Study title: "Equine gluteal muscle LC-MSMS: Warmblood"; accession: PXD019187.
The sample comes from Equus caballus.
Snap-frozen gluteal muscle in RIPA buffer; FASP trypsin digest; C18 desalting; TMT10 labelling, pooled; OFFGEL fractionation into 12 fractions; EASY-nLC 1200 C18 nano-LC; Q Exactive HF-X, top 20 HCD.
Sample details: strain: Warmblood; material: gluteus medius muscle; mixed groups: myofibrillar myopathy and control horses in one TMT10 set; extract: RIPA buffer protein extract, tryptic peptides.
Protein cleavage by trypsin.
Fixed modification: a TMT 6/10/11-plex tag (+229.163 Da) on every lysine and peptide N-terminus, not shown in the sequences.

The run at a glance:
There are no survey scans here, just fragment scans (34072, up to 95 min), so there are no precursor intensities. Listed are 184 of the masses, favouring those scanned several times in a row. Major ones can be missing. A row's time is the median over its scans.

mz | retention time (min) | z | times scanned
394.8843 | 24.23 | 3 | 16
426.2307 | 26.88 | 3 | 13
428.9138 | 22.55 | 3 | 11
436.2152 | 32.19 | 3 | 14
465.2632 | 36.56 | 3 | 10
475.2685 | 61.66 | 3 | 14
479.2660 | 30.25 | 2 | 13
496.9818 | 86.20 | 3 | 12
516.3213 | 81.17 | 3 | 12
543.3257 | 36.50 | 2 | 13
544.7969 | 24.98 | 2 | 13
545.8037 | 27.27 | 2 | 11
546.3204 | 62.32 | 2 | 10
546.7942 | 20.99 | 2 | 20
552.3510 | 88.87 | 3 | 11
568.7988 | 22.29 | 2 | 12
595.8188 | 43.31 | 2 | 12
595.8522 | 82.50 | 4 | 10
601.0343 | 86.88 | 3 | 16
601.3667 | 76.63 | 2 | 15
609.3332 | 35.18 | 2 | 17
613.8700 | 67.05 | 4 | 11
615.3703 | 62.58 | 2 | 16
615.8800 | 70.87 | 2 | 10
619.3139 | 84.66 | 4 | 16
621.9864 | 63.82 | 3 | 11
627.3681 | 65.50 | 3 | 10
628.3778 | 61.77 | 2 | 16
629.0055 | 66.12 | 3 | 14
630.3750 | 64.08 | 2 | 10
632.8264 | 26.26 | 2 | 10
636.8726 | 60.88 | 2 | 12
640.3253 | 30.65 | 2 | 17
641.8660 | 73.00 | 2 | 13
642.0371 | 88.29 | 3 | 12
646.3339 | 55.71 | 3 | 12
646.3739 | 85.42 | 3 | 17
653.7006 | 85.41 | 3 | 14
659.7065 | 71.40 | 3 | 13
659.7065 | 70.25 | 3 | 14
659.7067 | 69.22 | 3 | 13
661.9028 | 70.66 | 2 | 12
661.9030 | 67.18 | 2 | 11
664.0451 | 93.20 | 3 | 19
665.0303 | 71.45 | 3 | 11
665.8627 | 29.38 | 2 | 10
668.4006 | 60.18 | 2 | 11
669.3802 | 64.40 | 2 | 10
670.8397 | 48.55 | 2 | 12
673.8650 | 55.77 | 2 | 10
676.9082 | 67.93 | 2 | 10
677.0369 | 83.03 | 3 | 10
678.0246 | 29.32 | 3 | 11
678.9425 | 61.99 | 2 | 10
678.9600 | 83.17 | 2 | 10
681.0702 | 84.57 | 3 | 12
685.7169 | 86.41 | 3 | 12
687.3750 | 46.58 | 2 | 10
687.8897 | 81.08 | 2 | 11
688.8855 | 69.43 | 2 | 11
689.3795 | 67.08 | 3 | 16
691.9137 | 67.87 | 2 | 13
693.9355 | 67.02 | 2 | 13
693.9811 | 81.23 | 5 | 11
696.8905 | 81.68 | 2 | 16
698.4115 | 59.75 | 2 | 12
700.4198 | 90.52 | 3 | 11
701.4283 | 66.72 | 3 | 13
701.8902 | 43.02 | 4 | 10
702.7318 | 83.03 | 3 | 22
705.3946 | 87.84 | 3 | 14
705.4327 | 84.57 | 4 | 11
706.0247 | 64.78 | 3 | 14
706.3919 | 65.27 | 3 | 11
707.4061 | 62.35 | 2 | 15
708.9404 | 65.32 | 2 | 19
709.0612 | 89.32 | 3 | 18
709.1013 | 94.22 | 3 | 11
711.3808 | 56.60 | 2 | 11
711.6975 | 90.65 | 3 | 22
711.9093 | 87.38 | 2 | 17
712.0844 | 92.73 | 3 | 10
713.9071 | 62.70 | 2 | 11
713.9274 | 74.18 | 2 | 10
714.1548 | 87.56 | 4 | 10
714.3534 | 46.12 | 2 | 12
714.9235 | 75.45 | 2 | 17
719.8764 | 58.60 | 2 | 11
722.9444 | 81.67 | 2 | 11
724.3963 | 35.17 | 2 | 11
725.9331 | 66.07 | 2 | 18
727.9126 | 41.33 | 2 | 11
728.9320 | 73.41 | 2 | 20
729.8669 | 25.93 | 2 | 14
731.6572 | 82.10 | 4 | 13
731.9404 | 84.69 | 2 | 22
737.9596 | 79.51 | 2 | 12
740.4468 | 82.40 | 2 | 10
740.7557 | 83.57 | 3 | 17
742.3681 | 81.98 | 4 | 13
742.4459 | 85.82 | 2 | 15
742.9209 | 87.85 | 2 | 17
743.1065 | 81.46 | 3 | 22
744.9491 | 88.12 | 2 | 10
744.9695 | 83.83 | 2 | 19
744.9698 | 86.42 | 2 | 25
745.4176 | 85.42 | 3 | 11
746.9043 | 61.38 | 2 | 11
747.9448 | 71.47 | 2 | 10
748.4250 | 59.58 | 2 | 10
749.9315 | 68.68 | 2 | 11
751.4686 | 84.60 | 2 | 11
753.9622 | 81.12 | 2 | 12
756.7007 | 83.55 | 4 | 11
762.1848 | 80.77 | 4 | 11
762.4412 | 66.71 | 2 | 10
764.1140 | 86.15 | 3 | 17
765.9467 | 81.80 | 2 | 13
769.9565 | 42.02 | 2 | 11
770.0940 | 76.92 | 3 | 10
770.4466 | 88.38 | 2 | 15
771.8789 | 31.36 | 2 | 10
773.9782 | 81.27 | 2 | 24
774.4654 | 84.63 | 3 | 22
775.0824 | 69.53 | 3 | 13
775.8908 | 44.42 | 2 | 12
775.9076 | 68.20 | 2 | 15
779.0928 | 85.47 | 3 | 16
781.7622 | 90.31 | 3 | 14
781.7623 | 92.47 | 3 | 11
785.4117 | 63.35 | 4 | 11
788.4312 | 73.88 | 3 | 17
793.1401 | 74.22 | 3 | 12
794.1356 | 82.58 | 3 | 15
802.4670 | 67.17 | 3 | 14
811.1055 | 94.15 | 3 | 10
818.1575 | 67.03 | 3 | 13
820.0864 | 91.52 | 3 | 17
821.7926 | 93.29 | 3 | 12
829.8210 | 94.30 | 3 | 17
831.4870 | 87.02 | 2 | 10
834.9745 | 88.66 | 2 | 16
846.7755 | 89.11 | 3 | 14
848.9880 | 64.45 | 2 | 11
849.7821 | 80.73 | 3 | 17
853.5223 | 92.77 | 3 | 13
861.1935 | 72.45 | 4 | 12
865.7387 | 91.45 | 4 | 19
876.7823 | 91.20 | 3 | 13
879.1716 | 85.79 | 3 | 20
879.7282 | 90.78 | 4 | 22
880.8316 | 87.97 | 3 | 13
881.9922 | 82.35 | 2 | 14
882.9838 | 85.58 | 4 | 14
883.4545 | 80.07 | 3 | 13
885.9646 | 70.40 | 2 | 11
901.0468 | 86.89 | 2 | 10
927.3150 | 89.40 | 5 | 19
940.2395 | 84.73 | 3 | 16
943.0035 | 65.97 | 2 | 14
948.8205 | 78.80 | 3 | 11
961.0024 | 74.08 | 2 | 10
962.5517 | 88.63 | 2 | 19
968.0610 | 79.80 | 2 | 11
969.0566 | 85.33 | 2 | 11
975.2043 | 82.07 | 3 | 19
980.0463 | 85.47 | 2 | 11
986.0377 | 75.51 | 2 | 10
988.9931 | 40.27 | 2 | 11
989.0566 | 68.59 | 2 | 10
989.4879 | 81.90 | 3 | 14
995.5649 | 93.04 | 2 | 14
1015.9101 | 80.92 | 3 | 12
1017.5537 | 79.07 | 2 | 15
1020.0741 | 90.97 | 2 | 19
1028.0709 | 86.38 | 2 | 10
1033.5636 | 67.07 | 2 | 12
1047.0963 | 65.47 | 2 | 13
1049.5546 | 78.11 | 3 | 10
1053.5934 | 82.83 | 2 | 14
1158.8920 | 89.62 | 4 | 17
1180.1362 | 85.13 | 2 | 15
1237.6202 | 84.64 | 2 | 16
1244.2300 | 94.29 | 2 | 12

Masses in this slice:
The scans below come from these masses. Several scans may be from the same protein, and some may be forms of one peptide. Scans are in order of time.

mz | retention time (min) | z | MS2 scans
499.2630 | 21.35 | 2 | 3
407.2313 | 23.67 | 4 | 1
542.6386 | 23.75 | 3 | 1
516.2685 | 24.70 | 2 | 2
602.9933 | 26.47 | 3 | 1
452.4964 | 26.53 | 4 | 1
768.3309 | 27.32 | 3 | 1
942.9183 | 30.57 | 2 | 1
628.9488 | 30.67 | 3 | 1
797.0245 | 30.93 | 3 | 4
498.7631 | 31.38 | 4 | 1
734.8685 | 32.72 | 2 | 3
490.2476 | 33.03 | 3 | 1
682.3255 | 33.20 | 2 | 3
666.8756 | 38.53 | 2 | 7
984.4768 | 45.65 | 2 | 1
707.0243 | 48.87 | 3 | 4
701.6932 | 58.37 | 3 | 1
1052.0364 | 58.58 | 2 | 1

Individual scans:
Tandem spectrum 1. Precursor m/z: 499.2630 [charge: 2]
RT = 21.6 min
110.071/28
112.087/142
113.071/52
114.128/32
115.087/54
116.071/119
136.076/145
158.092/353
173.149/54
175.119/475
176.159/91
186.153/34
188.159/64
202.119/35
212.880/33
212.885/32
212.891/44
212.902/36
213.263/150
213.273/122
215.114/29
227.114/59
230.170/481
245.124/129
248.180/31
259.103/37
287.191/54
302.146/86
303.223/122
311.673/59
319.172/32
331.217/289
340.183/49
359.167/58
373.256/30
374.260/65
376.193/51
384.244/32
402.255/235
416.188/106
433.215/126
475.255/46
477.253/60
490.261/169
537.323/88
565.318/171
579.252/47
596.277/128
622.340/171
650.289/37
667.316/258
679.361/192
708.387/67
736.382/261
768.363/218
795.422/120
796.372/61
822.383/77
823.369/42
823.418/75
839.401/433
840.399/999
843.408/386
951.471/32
Putative peptide: TAYGGGSR 99%
Fragment assignments: y1 at 175.119, y3 at 319.172, y4 at 376.193, y5 at 433.215, y6 at 596.277, y7 at 667.316, b1 at 331.217, b2 at 402.255, b3 at 565.318, b4 at 622.340, b5 at 679.361, b6 at 736.382, b7 at 823.418, y1-NH3 at 158.092, y2-NH3 at 245.124, y3-NH3 at 302.146, y4-NH3 at 359.167, y5-NH3 at 416.188, y6-NH3 at 579.252, y7-NH3 at 650.289, b2-H2O at 384.244, a1 at 303.223, a2 at 374.260, a3 at 537.323, a6 at 708.387, a7 at 795.422, parent-H2O++ at 490.261, internal-GGGS at 259.103, imm R-NH3 at 112.087, imm Y at 136.076, tag ion at 230.170

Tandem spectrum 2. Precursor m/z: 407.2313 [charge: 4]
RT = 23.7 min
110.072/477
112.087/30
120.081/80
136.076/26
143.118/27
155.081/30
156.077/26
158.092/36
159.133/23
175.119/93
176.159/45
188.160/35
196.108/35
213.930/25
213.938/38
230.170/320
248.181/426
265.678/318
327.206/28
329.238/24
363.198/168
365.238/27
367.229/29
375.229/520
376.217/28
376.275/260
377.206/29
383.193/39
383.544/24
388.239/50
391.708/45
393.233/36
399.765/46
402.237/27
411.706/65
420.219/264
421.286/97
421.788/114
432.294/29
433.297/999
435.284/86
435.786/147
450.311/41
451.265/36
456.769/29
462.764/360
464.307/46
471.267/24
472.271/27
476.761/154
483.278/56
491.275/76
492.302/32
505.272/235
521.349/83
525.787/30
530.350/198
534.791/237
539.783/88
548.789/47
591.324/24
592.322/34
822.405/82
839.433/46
Putative peptide: HRSDGGLGSPGK 99%
Fragment assignments: y1 at 376.275, y2 at 433.297, y3 at 530.350, y3++ at 265.678, y8++ at 451.265, b1 at 367.229, b4++ at 363.198, b5++ at 391.708, b6 at 839.433, b6++ at 420.219, b7++ at 476.761, b8++ at 505.272, b9++ at 548.789, b5-NH3++ at 383.193, b6-NH3 at 822.405, b6-NH3++ at 411.706, b9-H2O++ at 539.783, internal-PG at 155.081, imm H at 110.072, imm R-NH3 at 112.087, tag ion at 230.170

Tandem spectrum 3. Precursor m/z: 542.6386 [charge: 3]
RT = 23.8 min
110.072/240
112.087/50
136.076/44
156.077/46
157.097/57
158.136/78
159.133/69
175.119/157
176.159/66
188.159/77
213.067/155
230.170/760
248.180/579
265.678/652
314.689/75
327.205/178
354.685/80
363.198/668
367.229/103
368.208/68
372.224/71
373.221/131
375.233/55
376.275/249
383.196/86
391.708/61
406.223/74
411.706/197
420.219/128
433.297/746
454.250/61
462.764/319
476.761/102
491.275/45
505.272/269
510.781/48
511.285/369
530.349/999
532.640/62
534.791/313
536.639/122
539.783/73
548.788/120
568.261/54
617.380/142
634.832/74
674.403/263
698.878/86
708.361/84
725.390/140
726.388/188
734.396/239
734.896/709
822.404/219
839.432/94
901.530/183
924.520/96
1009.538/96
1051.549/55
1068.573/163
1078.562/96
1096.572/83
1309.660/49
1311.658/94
Same neutral mass as scan 2, at another charge and at about the same time. Shared peaks include scan 2's b6++, b7++, b8++, b9++, y1, y2, y3 and y3++.
Putative peptide: HRSDGGLGSPGK 99%
Fragment assignments: y1 at 376.275, y2 at 433.297, y3 at 530.349, y3++ at 265.678, y4 at 617.380, y5 at 674.403, y8 at 901.530, b1 at 367.229, b4 at 725.390, b4++ at 363.198, b5++ at 391.708, b6 at 839.432, b6++ at 420.219, b7++ at 476.761, b8 at 1009.538, b8++ at 505.272, b9 at 1096.572, b9++ at 548.788, b4-NH3 at 708.361, b4-NH3++ at 354.685, b5-NH3++ at 383.196, b6-NH3 at 822.404, b6-NH3++ at 411.706, b9-H2O at 1078.562, b9-H2O++ at 539.783, a9 at 1068.573, parent-H2O+++ at 536.639, imm H at 110.072, imm R-NH3 at 112.087, tag ion at 230.170

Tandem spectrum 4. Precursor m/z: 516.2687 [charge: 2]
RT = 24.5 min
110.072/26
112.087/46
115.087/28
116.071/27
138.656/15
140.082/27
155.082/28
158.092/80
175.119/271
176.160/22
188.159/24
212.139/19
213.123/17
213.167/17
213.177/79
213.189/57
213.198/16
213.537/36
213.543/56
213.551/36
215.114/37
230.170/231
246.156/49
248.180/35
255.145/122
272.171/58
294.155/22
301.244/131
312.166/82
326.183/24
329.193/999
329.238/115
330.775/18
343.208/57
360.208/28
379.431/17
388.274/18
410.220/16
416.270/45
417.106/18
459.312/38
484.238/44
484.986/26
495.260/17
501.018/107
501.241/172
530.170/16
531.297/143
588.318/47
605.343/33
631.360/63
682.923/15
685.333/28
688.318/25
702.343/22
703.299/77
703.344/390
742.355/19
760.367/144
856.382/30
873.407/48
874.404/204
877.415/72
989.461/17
Putative peptide: VSDGDGPR 99%
Fragment assignments: y1 at 175.119, y2 at 272.171, y3 at 329.193, y5 at 501.241, y7 at 703.299, b1 at 329.238, b2 at 416.270, b3 at 531.297, b4 at 588.318, b5 at 703.344, b6 at 760.367, y1-NH3 at 158.092, y2-NH3 at 255.145, y3-NH3 at 312.166, b5-H2O at 685.333, b6-H2O at 742.355, a1 at 301.244, a2 at 388.274, internal-GP at 155.082, imm R-NH3 at 112.087, tag ion at 230.170

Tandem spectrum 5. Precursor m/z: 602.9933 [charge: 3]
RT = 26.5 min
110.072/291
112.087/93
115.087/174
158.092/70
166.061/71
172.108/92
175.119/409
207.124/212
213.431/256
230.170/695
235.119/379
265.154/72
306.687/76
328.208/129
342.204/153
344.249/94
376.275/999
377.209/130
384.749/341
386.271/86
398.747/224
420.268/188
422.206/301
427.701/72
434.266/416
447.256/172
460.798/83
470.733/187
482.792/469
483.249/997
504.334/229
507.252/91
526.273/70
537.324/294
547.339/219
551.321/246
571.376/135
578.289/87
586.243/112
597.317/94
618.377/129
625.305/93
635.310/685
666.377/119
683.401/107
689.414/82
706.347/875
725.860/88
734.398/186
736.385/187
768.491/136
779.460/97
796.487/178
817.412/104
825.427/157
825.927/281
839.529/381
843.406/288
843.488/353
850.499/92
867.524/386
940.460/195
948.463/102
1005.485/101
Putative peptide: RPEALAPHAGAGSTSR 99%
Fragment assignments: y1 at 175.119, y5 at 507.252, y6 at 578.289, y7 at 635.310, y8 at 706.347, y9 at 843.406, y9++ at 422.206, y10 at 940.460, y10++ at 470.733, b1 at 386.271, b3++ at 306.687, b4 at 683.401, b4++ at 342.204, b5 at 796.487, b5++ at 398.747, b6 at 867.524, b6++ at 434.266, b7++ at 482.792, b8++ at 551.321, y1-NH3 at 158.092, b4-NH3 at 666.377, b5-NH3 at 779.460, b6-NH3 at 850.499, a5 at 768.491, a6 at 839.529, parent-NH3+++ at 597.317, internal-PH-CO at 207.124, internal-PH at 235.119, imm H at 110.072, imm R-NH3 at 112.087, tag ion at 230.170

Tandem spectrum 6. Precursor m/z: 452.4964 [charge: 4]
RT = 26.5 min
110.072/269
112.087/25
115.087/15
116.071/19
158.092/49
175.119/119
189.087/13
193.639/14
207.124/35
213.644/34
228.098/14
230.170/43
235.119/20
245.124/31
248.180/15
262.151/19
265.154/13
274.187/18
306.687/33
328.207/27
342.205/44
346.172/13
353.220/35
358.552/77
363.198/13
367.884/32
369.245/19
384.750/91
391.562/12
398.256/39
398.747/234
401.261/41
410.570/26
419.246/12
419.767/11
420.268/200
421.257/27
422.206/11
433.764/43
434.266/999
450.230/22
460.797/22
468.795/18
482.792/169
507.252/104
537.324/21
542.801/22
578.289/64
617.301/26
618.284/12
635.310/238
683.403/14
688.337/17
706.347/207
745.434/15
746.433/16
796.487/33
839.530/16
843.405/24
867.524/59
The same neutral mass as scan 5, at another charge and at about the same time. Recurring here: scan 5's b7++, y1, y5, y6, y7, y8, y9 and y9++.
Putative peptide: RPEALAPHAGAGSTSR 99%
Fragment assignments: y1 at 175.119, y2 at 262.151, y3 at 363.198, y4 at 450.230, y5 at 507.252, y6 at 578.289, y7 at 635.310, y8 at 706.347, y9 at 843.405, y9++ at 422.206, b1++ at 193.639, b3++ at 306.687, b4 at 683.403, b4++ at 342.205, b5 at 796.487, b5++ at 398.747, b6 at 867.524, b6++ at 434.266, b7++ at 482.792, b8+++ at 367.884, b9+++ at 391.562, b10+++ at 410.570, y1-NH3 at 158.092, y2-NH3 at 245.124, y3-NH3 at 346.172, y7-H2O at 617.301, y7-NH3 at 618.284, y8-H2O at 688.337, a6 at 839.530, internal-ST at 189.087, internal-PH-CO at 207.124, internal-PH at 235.119, internal-ALAP at 353.220, imm H at 110.072, imm R-NH3 at 112.087, tag ion at 230.170

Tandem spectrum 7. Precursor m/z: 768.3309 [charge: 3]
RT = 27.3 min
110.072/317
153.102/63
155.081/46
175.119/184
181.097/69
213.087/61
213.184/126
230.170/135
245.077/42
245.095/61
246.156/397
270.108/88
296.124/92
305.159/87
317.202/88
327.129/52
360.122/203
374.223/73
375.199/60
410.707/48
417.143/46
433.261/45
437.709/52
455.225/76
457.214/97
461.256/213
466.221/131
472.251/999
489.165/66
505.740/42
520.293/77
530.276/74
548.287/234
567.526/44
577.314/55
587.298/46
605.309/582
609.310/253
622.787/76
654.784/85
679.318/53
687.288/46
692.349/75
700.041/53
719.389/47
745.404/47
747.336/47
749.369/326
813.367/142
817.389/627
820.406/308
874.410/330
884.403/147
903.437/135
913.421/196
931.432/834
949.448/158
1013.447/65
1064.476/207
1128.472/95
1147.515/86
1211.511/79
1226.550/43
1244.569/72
Putative peptide: SGSSGPDGGPM[Oxidation]DEAGM[Oxidation]HPEAR 99%
Fragment assignments: y1 at 175.119, y2 at 246.156, y3 at 375.199, y4 at 472.251, y5 at 609.310, y5++ at 305.159, y7 at 813.367, y8 at 884.403, y9 at 1013.447, y10 at 1128.472, b1 at 317.202, b2 at 374.223, b3 at 461.256, b4 at 548.287, b5 at 605.309, b7 at 817.389, b8 at 874.410, b9 at 931.432, y4-NH3 at 455.225, y6-CH4SO at 692.349, y7-CH4SO at 749.369, y8-CH4SO at 820.406, y9-CH4SO at 949.448, y10-CH4SO at 1064.476, y11-CH4SO at 1211.511, b4-H2O at 530.276, b5-H2O at 587.298, b9-H2O at 913.421, b12-CH4SO at 1226.550, a3 at 433.261, a4 at 520.293, a5 at 577.314, a9 at 903.437, internal-GP at 155.081, internal-PD at 213.087, internal-DE at 245.077, internal-PM[Oxidation] at 245.095, internal-GPD at 270.108, internal-GPDG at 327.129, internal-PM[Oxidation]D at 360.122, internal-GPM[Oxidation]D at 417.143, internal-PM[Oxidation]DE at 489.165, imm H at 110.072, tag ion at 230.170

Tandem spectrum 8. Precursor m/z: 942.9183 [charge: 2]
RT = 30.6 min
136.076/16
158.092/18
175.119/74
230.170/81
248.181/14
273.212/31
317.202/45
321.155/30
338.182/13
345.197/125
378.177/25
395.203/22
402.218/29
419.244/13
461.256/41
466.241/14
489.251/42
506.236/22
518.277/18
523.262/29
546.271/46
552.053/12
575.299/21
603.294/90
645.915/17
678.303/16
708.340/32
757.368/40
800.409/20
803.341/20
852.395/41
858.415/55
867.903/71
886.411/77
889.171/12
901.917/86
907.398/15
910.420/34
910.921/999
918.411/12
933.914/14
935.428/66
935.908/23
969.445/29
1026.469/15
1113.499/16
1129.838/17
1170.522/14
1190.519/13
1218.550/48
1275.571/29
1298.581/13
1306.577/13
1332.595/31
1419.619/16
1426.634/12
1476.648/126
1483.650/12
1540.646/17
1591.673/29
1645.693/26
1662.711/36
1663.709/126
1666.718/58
Putative peptide: DGSGGPGEM[Oxidation]GSGQGAGYR 99%
Fragment assignments: y1 at 175.119, y2 at 338.182, y3 at 395.203, y4 at 466.241, y5 at 523.262, y7 at 708.340, y9 at 852.395, y17 at 1540.646, b1 at 345.197, b2 at 402.218, b3 at 489.251, b4 at 546.271, b5 at 603.294, b7 at 757.368, b8 at 886.411, y1-NH3 at 158.092, y2-NH3 at 321.155, y3-NH3 at 378.177, y5-NH3 at 506.236, y10-CH4SO at 935.428, y13-CH4SO at 1218.550, y14-CH4SO at 1275.571, y15-CH4SO at 1332.595, y16-CH4SO at 1419.619, y17-CH4SO at 1476.648, b9-CH4SO at 969.445, b10-CH4SO at 1026.469, b11-CH4SO at 1113.499, b12-CH4SO at 1170.522, b13-CH4SO at 1298.581, b15-CH4SO at 1426.634, a1 at 317.202, a3 at 461.256, a4 at 518.277, a5 at 575.299, a8 at 858.415, parent-CH4SO++ at 910.921, parent-H2O++ at 933.914, imm Y at 136.076, tag ion at 230.170

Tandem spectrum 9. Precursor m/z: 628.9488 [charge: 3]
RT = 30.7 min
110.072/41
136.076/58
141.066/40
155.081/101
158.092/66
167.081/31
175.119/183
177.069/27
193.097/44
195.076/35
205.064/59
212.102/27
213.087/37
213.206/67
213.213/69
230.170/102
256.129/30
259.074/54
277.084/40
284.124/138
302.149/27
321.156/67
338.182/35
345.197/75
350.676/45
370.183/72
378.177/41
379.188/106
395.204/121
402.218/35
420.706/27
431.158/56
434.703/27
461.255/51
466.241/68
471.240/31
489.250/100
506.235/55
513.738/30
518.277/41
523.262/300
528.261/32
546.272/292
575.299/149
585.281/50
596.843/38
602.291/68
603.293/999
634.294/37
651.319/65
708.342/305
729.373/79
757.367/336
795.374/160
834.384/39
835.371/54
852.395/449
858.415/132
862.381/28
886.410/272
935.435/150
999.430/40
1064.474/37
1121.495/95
The same neutral mass as scan 8, in a different charge state and at about the same time. Shared peaks include that scan's b8, y1, y2, y3, y4, y5, y7 and y9.
Putative peptide: DGSGGPGEM[Oxidation]GSGQGAGYR 99%
Fragment assignments: y1 at 175.119, y2 at 338.182, y3 at 395.204, y4 at 466.241, y5 at 523.262, y6 at 651.319, y7 at 708.342, y8 at 795.374, y9 at 852.395, y10 at 999.430, b1 at 345.197, b2 at 402.218, b3 at 489.250, b4 at 546.272, b5 at 603.293, b7 at 757.367, b8 at 886.410, y1-NH3 at 158.092, y2-NH3 at 321.156, y3-NH3 at 378.177, y5-NH3 at 506.235, y6-NH3 at 634.294, y9-H2O at 834.384, y9-NH3 at 835.371, y10-CH4SO at 935.435, y11-CH4SO at 1064.474, y12-CH4SO at 1121.495, b3-H2O at 471.240, b4-H2O at 528.261, b5-H2O at 585.281, a3 at 461.255, a4 at 518.277, a5 at 575.299, a7 at 729.373, a8 at 858.415, internal-GP at 155.081, internal-M[Oxidation]G-CO at 177.069, internal-M[Oxidation]G at 205.064, internal-GGP at 212.102, internal-EM[Oxidation]-H2O at 259.074, internal-EM[Oxidation] at 277.084, internal-PGE at 284.124, internal-PGEM[Oxidation] at 431.158, imm Y at 136.076, tag ion at 230.170

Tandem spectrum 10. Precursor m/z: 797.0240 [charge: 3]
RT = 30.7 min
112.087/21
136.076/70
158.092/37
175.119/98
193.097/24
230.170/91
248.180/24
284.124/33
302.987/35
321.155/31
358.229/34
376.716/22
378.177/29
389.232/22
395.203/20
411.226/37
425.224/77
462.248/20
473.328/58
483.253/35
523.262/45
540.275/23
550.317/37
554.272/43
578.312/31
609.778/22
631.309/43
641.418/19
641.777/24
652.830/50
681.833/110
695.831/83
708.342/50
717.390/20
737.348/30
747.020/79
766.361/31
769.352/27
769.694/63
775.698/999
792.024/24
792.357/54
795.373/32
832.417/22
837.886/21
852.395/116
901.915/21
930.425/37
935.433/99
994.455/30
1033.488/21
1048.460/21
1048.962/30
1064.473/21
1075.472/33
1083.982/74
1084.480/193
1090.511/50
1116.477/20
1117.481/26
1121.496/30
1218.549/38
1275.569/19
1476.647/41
Relative to scan 9, the neutral mass is about 504.23 Da heavier. The peaks in common include scan 9's y1, y3, y5, y7, y8 and y9.
Putative peptide: GAGYRDGSGGPGEM[Oxidation]GSGQGAGYR 99%
Fragment assignments: y1 at 175.119, y3 at 395.203, y5 at 523.262, y7 at 708.342, y8 at 795.373, y9 at 852.395, y13++ at 641.777, b2 at 358.229, b4 at 578.312, b6++ at 425.224, b10++ at 554.272, b12++ at 631.309, b13++ at 695.831, b14++ at 769.352, y1-NH3 at 158.092, y2-NH3 at 321.155, y3-NH3 at 378.177, y10-CH4SO at 935.433, y11-CH4SO at 1064.473, y12-CH4SO at 1121.496, y13-CH4SO at 1218.549, y13-CH4SO++ at 609.778, y14-CH4SO at 1275.569, y17-CH4SO at 1476.647, b5-NH3 at 717.390, b6-NH3 at 832.417, b9-NH3 at 1033.488, b10-NH3 at 1090.511, a4 at 550.317, parent-CH4SO+++ at 775.698, internal-PGE at 284.124, imm R-NH3 at 112.087, imm Y at 136.076, tag ion at 230.170

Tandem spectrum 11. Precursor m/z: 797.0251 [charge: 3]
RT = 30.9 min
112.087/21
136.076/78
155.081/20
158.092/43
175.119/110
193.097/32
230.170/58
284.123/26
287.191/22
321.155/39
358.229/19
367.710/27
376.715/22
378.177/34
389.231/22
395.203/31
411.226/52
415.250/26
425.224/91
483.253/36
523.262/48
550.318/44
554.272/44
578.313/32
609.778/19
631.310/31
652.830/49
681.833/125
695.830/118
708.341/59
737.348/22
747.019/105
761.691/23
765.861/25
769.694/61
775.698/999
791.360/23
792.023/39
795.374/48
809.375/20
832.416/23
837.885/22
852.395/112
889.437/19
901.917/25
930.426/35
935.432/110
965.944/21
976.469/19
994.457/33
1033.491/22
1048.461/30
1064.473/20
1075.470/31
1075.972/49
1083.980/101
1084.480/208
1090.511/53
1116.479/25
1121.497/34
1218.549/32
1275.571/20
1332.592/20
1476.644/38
Same precursor as scan 10 and at about the same time. Shared peaks include scan 10's b12++, b13++, y1, y3, y5, y7, y8 and y9.
Putative peptide: GAGYRDGSGGPGEM[Oxidation]GSGQGAGYR 99%
Fragment assignments: y1 at 175.119, y3 at 395.203, y5 at 523.262, y7 at 708.341, y8 at 795.374, y9 at 852.395, b1 at 287.191, b2 at 358.229, b3 at 415.250, b4 at 578.313, b5++ at 367.710, b6++ at 425.224, b10++ at 554.272, b12++ at 631.310, b13++ at 695.830, y1-NH3 at 158.092, y2-NH3 at 321.155, y3-NH3 at 378.177, y10-CH4SO at 935.432, y11-CH4SO at 1064.473, y12-CH4SO at 1121.497, y13-CH4SO at 1218.549, y14-CH4SO at 1275.571, y15-CH4SO at 1332.592, y17-CH4SO at 1476.644, b6-NH3 at 832.416, b7-NH3 at 889.437, b8-NH3 at 976.469, b9-NH3 at 1033.491, b10-NH3 at 1090.511, a4 at 550.318, parent-CH4SO+++ at 775.698, parent-NH3+++ at 791.360, internal-PGE at 284.123, imm R-NH3 at 112.087, imm Y at 136.076, tag ion at 230.170

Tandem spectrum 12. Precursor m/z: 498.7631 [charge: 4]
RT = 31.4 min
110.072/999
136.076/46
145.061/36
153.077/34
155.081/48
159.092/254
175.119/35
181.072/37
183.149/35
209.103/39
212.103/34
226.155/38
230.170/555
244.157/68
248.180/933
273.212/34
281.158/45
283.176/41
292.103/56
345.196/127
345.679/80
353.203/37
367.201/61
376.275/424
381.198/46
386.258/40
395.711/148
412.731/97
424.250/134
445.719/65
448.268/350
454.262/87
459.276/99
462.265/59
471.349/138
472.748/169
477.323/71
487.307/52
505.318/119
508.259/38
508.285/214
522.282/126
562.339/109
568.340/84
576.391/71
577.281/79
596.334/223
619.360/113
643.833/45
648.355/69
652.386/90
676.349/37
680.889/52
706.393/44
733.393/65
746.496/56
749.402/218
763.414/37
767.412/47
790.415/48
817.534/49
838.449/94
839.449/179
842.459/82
Putative peptide: TGAHHGPGVWGSGGEK 99%
Fragment assignments: y1 at 376.275, y2 at 505.318, y3 at 562.339, y4 at 619.360, y5 at 706.393, y6 at 763.414, b3 at 459.276, b4 at 596.334, b5 at 733.393, b5++ at 367.201, b6 at 790.415, b6++ at 395.711, b8++ at 472.748, b9++ at 522.282, b11++ at 643.833, y2-H2O at 487.307, y2-H2O++ at 244.157, a4 at 568.340, internal-GPG at 212.103, imm H at 110.072, imm W at 159.092, tag ion at 230.170

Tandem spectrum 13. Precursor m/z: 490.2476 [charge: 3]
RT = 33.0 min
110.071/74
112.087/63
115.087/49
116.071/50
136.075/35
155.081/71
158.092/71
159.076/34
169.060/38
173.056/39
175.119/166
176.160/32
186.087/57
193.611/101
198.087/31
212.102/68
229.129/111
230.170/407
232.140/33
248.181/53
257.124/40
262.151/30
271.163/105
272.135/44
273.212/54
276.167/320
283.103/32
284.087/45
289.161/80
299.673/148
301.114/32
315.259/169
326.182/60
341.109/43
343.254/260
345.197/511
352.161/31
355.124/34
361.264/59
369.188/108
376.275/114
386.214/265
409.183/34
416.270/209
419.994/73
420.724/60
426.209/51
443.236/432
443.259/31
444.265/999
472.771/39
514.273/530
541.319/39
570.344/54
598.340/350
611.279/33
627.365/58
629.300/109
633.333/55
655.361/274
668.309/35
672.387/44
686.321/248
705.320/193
Putative peptide: DVPGGQGDAGPGGR 99%
Fragment assignments: y1 at 175.119, y2 at 232.140, y3 at 289.161, y4 at 386.214, y4++ at 193.611, y5 at 443.236, y6 at 514.273, y7 at 629.300, y8 at 686.321, b1 at 345.197, b2 at 444.265, b3 at 541.319, b4 at 598.340, b5 at 655.361, y1-NH3 at 158.092, y3-NH3 at 272.135, y4-NH3 at 369.188, y5-NH3 at 426.209, y8-H2O at 668.309, a2 at 416.270, a4 at 570.344, a5 at 627.365, internal-PG at 155.081, internal-GD at 173.056, internal-GQ at 186.087, internal-PGG at 212.102, internal-QGD at 301.114, imm R-NH3 at 112.087, tag ion at 230.170

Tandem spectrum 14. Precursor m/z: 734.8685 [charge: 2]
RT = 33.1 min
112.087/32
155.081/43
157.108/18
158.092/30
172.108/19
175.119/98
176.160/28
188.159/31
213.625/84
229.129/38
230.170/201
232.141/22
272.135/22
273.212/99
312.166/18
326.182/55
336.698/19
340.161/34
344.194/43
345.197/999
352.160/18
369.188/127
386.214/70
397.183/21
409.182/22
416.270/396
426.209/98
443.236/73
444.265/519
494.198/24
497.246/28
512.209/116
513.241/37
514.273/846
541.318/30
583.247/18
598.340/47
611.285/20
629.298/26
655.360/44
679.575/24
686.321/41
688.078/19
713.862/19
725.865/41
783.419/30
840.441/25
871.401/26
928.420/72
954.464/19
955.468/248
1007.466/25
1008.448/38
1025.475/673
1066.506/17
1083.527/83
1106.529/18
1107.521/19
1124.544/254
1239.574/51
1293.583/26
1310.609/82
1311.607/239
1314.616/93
The same neutral mass as scan 13, in a different charge state and at about the same time. Recurring here: scan 13's b5, y1, y2, y4, y5, y6, y7 and y8.
Putative peptide: DVPGGQGDAGPGGR 99%
Fragment assignments: y1 at 175.119, y2 at 232.141, y4 at 386.214, y5 at 443.236, y6 at 514.273, y7 at 629.298, y8 at 686.321, y10 at 871.401, y11 at 928.420, y12 at 1025.475, y12++ at 513.241, y13 at 1124.544, b1 at 345.197, b2 at 444.265, b3 at 541.318, b4 at 598.340, b5 at 655.360, b6 at 783.419, b7 at 840.441, b8 at 955.468, b10 at 1083.527, y1-H2O at 157.108, y1-NH3 at 158.092, y3-NH3 at 272.135, y4-NH3 at 369.188, y5-NH3 at 426.209, y6-NH3 at 497.246, y7-H2O at 611.285, y12-H2O at 1007.466, y12-NH3 at 1008.448, y13-H2O at 1106.529, y13-NH3 at 1107.521, b10-NH3 at 1066.506, a2 at 416.270, parent-H2O++ at 725.865, internal-PG at 155.081, internal-PGGQ at 340.161, internal-PGGQG at 397.183, internal-PGGQGD at 512.209, imm R-NH3 at 112.087, tag ion at 230.170

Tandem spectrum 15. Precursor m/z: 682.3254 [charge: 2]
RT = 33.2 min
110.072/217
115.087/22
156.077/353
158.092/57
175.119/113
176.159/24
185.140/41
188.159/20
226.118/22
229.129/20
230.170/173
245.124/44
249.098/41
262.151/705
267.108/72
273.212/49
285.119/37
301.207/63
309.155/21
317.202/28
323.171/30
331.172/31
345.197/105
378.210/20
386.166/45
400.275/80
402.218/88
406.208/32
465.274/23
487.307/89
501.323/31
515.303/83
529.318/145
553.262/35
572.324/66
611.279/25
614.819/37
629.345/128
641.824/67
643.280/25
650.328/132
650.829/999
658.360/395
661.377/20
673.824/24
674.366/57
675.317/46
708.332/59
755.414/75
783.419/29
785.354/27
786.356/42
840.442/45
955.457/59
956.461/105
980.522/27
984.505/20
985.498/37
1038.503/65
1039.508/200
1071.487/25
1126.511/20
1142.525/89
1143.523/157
Putative peptide: DGLGGPGGM[Oxidation]DSR 99%
Fragment assignments: y1 at 175.119, y2 at 262.151, b1 at 345.197, b2 at 402.218, b3 at 515.303, b4 at 572.324, b5 at 629.345, b7 at 783.419, b8 at 840.442, y1-NH3 at 158.092, y2-NH3 at 245.124, y9-CH4SO at 785.354, y11-CH4SO at 955.457, b10-CH4SO at 1038.503, a1 at 317.202, a3 at 487.307, parent-CH4SO++ at 650.328, tag ion at 230.170

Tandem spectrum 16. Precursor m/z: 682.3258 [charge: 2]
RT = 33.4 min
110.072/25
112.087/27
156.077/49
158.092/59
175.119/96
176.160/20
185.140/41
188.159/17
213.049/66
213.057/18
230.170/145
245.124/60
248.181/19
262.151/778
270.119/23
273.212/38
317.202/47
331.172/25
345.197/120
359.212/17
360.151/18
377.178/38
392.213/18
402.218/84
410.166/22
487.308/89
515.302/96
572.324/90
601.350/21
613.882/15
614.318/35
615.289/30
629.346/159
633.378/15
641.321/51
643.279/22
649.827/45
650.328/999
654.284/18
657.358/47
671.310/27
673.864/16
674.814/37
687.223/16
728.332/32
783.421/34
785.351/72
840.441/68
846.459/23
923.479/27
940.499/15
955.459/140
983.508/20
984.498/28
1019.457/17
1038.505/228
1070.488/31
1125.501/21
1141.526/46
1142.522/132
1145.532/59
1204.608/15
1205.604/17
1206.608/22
Same precursor as scan 15 and at about the same time. The peaks in common include scan 15's b2, b3, b4, b5, b7, b8, y1 and y2.
Putative peptide: DGLGGPGGM[Oxidation]DSR 99%
Fragment assignments: y1 at 175.119, y2 at 262.151, y3 at 377.178, y11 at 1019.457, b1 at 345.197, b2 at 402.218, b3 at 515.302, b4 at 572.324, b5 at 629.346, b7 at 783.421, b8 at 840.441, y1-NH3 at 158.092, y2-NH3 at 245.124, y3-NH3 at 360.151, y7-CH4SO at 671.310, y8-CH4SO at 728.332, y9-CH4SO at 785.351, y11-CH4SO at 955.459, b9-CH4SO at 923.479, b10-CH4SO at 1038.505, a1 at 317.202, a3 at 487.308, a5 at 601.350, parent-CH4SO++ at 650.328, imm R-NH3 at 112.087, tag ion at 230.170

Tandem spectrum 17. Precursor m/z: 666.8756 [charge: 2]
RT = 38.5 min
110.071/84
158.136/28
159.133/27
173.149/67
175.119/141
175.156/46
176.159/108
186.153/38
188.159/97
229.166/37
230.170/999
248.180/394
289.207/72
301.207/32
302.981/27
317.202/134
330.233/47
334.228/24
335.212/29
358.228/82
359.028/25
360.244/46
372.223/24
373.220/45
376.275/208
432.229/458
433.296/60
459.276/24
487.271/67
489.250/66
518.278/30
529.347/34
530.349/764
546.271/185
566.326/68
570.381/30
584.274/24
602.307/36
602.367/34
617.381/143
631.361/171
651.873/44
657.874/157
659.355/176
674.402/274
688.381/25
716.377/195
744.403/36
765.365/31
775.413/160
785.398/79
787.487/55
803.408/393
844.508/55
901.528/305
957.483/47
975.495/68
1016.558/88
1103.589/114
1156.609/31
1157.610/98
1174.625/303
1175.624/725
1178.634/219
Against scan 3, the neutral mass is about 293.16 Da lighter. Shared peaks include that scan's y1, y2, y3, y4, y5 and y8. Moved by the same mass: scan 3's b4 to 432.229 (b2 here), b6 to 546.271 (b4 here), b8 to 716.377 (b6 here), b9 to 803.408 (b7 here).
Putative peptide: SDGGLGSPGK 99%
Fragment assignments: y1 at 376.275, y2 at 433.296, y3 at 530.349, y4 at 617.381, y5 at 674.402, y6 at 787.487, y7 at 844.508, y8 at 901.528, y9 at 1016.558, b1 at 317.202, b2 at 432.229, b3 at 489.250, b4 at 546.271, b5 at 659.355, b6 at 716.377, b7 at 803.408, b9 at 957.483, b7-H2O at 785.398, a1 at 289.207, a4 at 518.278, a5 at 631.361, a6 at 688.381, a7 at 775.413, parent-H2O++ at 657.874, tag ion at 230.170

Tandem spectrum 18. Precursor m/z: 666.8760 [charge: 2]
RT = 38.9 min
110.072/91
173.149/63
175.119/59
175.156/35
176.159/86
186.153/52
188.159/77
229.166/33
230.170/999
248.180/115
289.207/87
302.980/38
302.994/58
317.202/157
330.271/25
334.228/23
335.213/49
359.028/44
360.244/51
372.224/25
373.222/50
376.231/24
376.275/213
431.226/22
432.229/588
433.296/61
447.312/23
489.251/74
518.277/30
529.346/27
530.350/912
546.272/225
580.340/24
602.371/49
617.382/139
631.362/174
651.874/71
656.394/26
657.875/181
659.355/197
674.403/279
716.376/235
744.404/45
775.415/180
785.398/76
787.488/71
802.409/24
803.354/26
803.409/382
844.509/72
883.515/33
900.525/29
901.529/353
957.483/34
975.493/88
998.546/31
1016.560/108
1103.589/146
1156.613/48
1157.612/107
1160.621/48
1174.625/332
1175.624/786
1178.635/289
Same precursor as scan 17 and at about the same time. The peaks in common include that scan's y2, y3, y4, y5, y6, y7, y8 and y9.
Putative peptide: SDGGLGSPGK 99%
Fragment assignments: y1 at 376.275, y2 at 433.296, y3 at 530.350, y4 at 617.382, y5 at 674.403, y6 at 787.488, y7 at 844.509, y8 at 901.529, y9 at 1016.560, b1 at 317.202, b2 at 432.229, b3 at 489.251, b4 at 546.272, b5 at 659.355, b6 at 716.376, b7 at 803.409, b9 at 957.483, y5-H2O at 656.394, y8-H2O at 883.515, y9-H2O at 998.546, b7-H2O at 785.398, a1 at 289.207, a4 at 518.277, a5 at 631.362, a7 at 775.415, parent-H2O++ at 657.875, tag ion at 230.170

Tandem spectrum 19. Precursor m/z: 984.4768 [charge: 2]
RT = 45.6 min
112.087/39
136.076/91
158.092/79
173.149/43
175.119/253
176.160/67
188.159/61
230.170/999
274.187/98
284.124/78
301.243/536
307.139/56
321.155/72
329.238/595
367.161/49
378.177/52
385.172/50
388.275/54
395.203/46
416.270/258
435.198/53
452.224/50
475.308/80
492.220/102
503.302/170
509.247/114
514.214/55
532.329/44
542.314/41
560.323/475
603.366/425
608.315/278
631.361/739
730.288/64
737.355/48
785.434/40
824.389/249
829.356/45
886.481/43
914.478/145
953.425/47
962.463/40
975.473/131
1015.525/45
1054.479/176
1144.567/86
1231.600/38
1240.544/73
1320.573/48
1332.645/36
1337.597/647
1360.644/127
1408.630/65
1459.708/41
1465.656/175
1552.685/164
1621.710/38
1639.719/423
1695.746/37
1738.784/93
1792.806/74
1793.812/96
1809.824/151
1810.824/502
Putative peptide: VSSGAPGETESEVGGGYR 99%
Fragment assignments: y1 at 175.119, y3 at 395.203, y4 at 452.224, y5 at 509.247, y6 at 608.315, y7 at 737.355, y8 at 824.389, y9 at 953.425, y10 at 1054.479, y12 at 1240.544, y13 at 1337.597, y14 at 1408.630, y15 at 1465.656, y16 at 1552.685, y17 at 1639.719, b1 at 329.238, b2 at 416.270, b3 at 503.302, b4 at 560.323, b5 at 631.361, b7 at 785.434, b8 at 914.478, b9 at 1015.525, b10 at 1144.567, b11 at 1231.600, b12 at 1360.644, b13 at 1459.708, y1-NH3 at 158.092, y2-NH3 at 321.155, y3-NH3 at 378.177, y4-NH3 at 435.198, y5-NH3 at 492.220, y13-NH3 at 1320.573, y17-H2O at 1621.710, b4-H2O at 542.314, a1 at 301.243, a2 at 388.275, a3 at 475.308, a4 at 532.329, a5 at 603.366, a8 at 886.481, a12 at 1332.645, parent-H2O++ at 975.473, internal-PGE at 284.124, internal-PGET at 385.172, internal-PGETE at 514.214, imm R-NH3 at 112.087, imm Y at 136.076, tag ion at 230.170

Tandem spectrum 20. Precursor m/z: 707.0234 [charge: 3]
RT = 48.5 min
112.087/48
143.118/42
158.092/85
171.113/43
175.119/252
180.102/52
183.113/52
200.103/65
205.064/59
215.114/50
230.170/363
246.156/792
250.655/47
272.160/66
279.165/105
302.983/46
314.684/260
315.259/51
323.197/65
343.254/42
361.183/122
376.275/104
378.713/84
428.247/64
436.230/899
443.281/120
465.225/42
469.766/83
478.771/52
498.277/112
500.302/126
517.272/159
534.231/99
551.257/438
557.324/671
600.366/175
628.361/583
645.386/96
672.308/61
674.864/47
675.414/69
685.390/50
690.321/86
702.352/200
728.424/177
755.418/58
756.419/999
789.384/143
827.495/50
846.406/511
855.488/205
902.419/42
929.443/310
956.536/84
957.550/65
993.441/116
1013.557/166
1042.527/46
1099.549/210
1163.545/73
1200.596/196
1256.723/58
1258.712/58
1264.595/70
Putative peptide: GGVGGAQVTGLM[Oxidation]GSGQGVDAR 99%
Fragment assignments: y1 at 175.119, y2 at 246.156, y3 at 361.183, y5 at 517.272, y7 at 702.352, y8 at 789.384, y9 at 846.406, y10 at 993.441, y12 at 1163.545, y13 at 1264.595, b3 at 443.281, b4 at 500.302, b5 at 557.324, b6 at 628.361, b7 at 756.419, b8 at 855.488, b9 at 956.536, b10 at 1013.557, y1-NH3 at 158.092, y10-CH4SO at 929.443, y11-CH4SO at 1042.527, y12-CH4SO at 1099.549, y13-CH4SO at 1200.596, a6 at 600.366, a7 at 728.424, a8 at 827.495, internal-GL-CO at 143.118, internal-GL at 171.113, internal-AQ at 200.103, internal-M[Oxidation]G at 205.064, internal-TGL at 272.160, imm R-NH3 at 112.087, tag ion at 230.170

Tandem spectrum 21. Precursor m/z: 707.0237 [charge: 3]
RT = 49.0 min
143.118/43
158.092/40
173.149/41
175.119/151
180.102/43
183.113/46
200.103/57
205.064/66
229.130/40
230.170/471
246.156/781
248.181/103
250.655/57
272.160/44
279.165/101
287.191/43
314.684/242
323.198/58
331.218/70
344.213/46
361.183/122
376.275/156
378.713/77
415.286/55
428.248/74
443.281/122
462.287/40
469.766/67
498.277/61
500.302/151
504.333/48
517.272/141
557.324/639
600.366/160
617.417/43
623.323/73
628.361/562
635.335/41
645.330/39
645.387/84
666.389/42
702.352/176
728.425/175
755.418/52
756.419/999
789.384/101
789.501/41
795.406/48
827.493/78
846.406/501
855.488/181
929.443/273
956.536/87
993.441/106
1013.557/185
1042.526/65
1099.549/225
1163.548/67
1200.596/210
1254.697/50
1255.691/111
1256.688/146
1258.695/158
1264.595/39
Same precursor as scan 20 and at about the same time. Shared peaks include scan 20's y3, y5, y7, y8, y9, y10, y12 and y13.
Putative peptide: GGVGGAQVTGLM[Oxidation]GSGQGVDAR 99%
Fragment assignments: y1 at 175.119, y2 at 246.156, y3 at 361.183, y5 at 517.272, y6 at 645.330, y7 at 702.352, y8 at 789.384, y9 at 846.406, y10 at 993.441, y12 at 1163.548, y13 at 1264.595, b1 at 287.191, b2 at 344.213, b3 at 443.281, b4 at 500.302, b5 at 557.324, b6 at 628.361, b7 at 756.419, b8 at 855.488, b9 at 956.536, b10 at 1013.557, y1-NH3 at 158.092, y2-NH3 at 229.130, y10-CH4SO at 929.443, y11-CH4SO at 1042.526, y12-CH4SO at 1099.549, y13-CH4SO at 1200.596, a3 at 415.286, a6 at 600.366, a7 at 728.425, a8 at 827.493, internal-AQ at 200.103, internal-M[Oxidation]G at 205.064, internal-TGL at 272.160, tag ion at 230.170

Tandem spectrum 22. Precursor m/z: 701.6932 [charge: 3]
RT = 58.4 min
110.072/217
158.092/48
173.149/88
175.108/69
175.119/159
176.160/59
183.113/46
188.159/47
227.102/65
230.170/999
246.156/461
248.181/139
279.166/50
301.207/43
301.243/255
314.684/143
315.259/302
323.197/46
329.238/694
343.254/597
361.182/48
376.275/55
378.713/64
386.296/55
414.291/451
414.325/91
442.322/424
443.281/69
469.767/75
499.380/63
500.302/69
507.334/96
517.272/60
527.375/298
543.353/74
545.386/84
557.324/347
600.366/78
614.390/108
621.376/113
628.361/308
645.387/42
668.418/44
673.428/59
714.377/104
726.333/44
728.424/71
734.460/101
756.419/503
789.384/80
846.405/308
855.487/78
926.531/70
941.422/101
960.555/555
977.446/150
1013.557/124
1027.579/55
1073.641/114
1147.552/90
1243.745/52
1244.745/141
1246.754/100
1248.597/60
Relative to scan 20, this peptide measures about 15.99 Da lighter. Recurring here: that scan's b8, b10, y1, y2, y3, y5, y8 and y9. Shifted by that mass: that scan's y10 to 977.446, y12 to 1147.552, y13 to 1248.597.
Putative peptide: GGVGGAQVTGLMGSGQGVDAR 99%
Fragment assignments: y1 at 175.119, y2 at 246.156, y3 at 361.182, y5 at 517.272, y8 at 789.384, y9 at 846.405, y10 at 977.446, y12 at 1147.552, y13 at 1248.597, b3 at 443.281, b4 at 500.302, b5 at 557.324, b6 at 628.361, b7 at 756.419, b8 at 855.487, b10 at 1013.557, y1-NH3 at 158.092, a6 at 600.366, a7 at 728.424, tag ion at 230.170

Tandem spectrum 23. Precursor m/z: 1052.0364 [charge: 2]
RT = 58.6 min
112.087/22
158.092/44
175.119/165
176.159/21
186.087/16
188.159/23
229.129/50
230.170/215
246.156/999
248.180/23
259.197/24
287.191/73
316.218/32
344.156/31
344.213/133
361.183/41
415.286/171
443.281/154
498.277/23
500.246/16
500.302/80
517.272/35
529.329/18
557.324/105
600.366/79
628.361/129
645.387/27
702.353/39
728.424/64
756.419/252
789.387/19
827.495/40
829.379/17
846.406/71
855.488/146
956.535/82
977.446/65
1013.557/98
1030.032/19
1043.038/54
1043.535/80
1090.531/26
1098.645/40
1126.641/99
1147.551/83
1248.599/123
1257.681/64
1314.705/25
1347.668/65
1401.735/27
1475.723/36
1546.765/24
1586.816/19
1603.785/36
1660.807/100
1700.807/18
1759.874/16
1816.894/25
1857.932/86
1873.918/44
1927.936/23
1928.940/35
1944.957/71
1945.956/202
Same neutral mass as scan 22, at another charge and at about the same time. Recurring here: scan 22's y2, y3, y5, y8, y9, y10, y12 and y13.
Putative peptide: GGVGGAQVTGLMGSGQGVDAR 99%
Fragment assignments: y1 at 175.119, y2 at 246.156, y3 at 361.183, y5 at 517.272, y7 at 702.353, y8 at 789.387, y9 at 846.406, y10 at 977.446, y11 at 1090.531, y12 at 1147.551, y13 at 1248.599, y14 at 1347.668, y15 at 1475.723, y16 at 1546.765, y17 at 1603.785, y18 at 1660.807, y19 at 1759.874, y20 at 1816.894, b1 at 287.191, b2 at 344.213, b3 at 443.281, b4 at 500.302, b5 at 557.324, b6 at 628.361, b7 at 756.419, b8 at 855.488, b9 at 956.535, b10 at 1013.557, b11 at 1126.641, b12 at 1257.681, b13 at 1314.705, b14 at 1401.735, b16 at 1586.816, b19 at 1857.932, y1-NH3 at 158.092, y2-NH3 at 229.129, y3-NH3 at 344.156, y5-NH3 at 500.246, y9-NH3 at 829.379, a1 at 259.197, a2 at 316.218, a3 at 415.286, a5 at 529.329, a6 at 600.366, a7 at 728.424, a8 at 827.495, a11 at 1098.645, parent-H2O++ at 1043.038, parent-NH3++ at 1043.535, internal-GQ at 186.087, imm R-NH3 at 112.087, tag ion at 230.170

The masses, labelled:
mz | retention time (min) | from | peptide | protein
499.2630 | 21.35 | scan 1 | TAYGGGSR | Immunoglobulin-like and fibronectin type III domain-containing protein 1 (A0A3Q2HDI2)
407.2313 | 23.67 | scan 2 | HRSDGGLGSPGK | Immunoglobulin-like and fibronectin type III domain-containing protein 1 (A0A3Q2HDI2)
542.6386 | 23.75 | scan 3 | HRSDGGLGSPGK | Immunoglobulin-like and fibronectin type III domain-containing protein 1 (A0A3Q2HDI2)
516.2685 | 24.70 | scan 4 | VSDGDGPR | Immunoglobulin-like and fibronectin type III domain-containing protein 1 (A0A3Q2HDI2)
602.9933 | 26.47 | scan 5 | RPEALAPHAGAGSTSR | Immunoglobulin-like and fibronectin type III domain-containing protein 1 (A0A3Q2HDI2)
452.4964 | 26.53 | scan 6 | RPEALAPHAGAGSTSR | Immunoglobulin-like and fibronectin type III domain-containing protein 1 (A0A3Q2HDI2)
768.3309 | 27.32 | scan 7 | SGSSGPDGGPM[Oxidation]DEAGM[Oxidation]HPEAR | Immunoglobulin-like and fibronectin type III domain-containing protein 1 (A0A3Q2HDI2)
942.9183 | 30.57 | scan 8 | DGSGGPGEM[Oxidation]GSGQGAGYR | Immunoglobulin-like and fibronectin type III domain-containing protein 1 (A0A3Q2HDI2)
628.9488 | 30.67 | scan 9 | DGSGGPGEM[Oxidation]GSGQGAGYR | Immunoglobulin-like and fibronectin type III domain-containing protein 1 (A0A3Q2HDI2)
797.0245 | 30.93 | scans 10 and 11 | GAGYRDGSGGPGEM[Oxidation]GSGQGAGYR | Immunoglobulin-like and fibronectin type III domain-containing protein 1 (A0A3Q2HDI2)
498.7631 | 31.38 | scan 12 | TGAHHGPGVWGSGGEK | Immunoglobulin-like and fibronectin type III domain-containing protein 1 (A0A3Q2HDI2)
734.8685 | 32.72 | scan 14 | DVPGGQGDAGPGGR | Immunoglobulin-like and fibronectin type III domain-containing protein 1 (A0A3Q2HDI2)
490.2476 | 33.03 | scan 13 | DVPGGQGDAGPGGR | Immunoglobulin-like and fibronectin type III domain-containing protein 1 (A0A3Q2HDI2)
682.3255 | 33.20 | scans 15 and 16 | DGLGGPGGM[Oxidation]DSR | Immunoglobulin-like and fibronectin type III domain-containing protein 1 (A0A3Q2HDI2)
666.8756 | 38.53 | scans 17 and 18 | SDGGLGSPGK | Immunoglobulin-like and fibronectin type III domain-containing protein 1 (A0A3Q2HDI2)
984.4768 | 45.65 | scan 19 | VSSGAPGETESEVGGGYR | Immunoglobulin-like and fibronectin type III domain-containing protein 1 (A0A3Q2HDI2)
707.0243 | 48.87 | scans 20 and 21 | GGVGGAQVTGLM[Oxidation]GSGQGVDAR | Immunoglobulin-like and fibronectin type III domain-containing protein 1 (A0A3Q2HDI2)
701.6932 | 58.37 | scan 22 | GGVGGAQVTGLMGSGQGVDAR | Immunoglobulin-like and fibronectin type III domain-containing protein 1 (A0A3Q2HDI2)
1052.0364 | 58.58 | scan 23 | GGVGGAQVTGLMGSGQGVDAR | Immunoglobulin-like and fibronectin type III domain-containing protein 1 (A0A3Q2HDI2)

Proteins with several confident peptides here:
- Scans 1, 2, 3, 4, 5, 6, 7, 8, 9, 10, 11, 12, 13, 14, 15, 16, 17, 18, 19, 20, 21, 22 and 23: 13 peptides of Immunoglobulin-like and fibronectin type III domain-containing protein 1 (A0A3Q2HDI2). These scans cover residues 845-881, 938-949, 965-1005, 1037-1083, 1163-1170, 1189-1204 and 1224-1231 of its 2645 residues.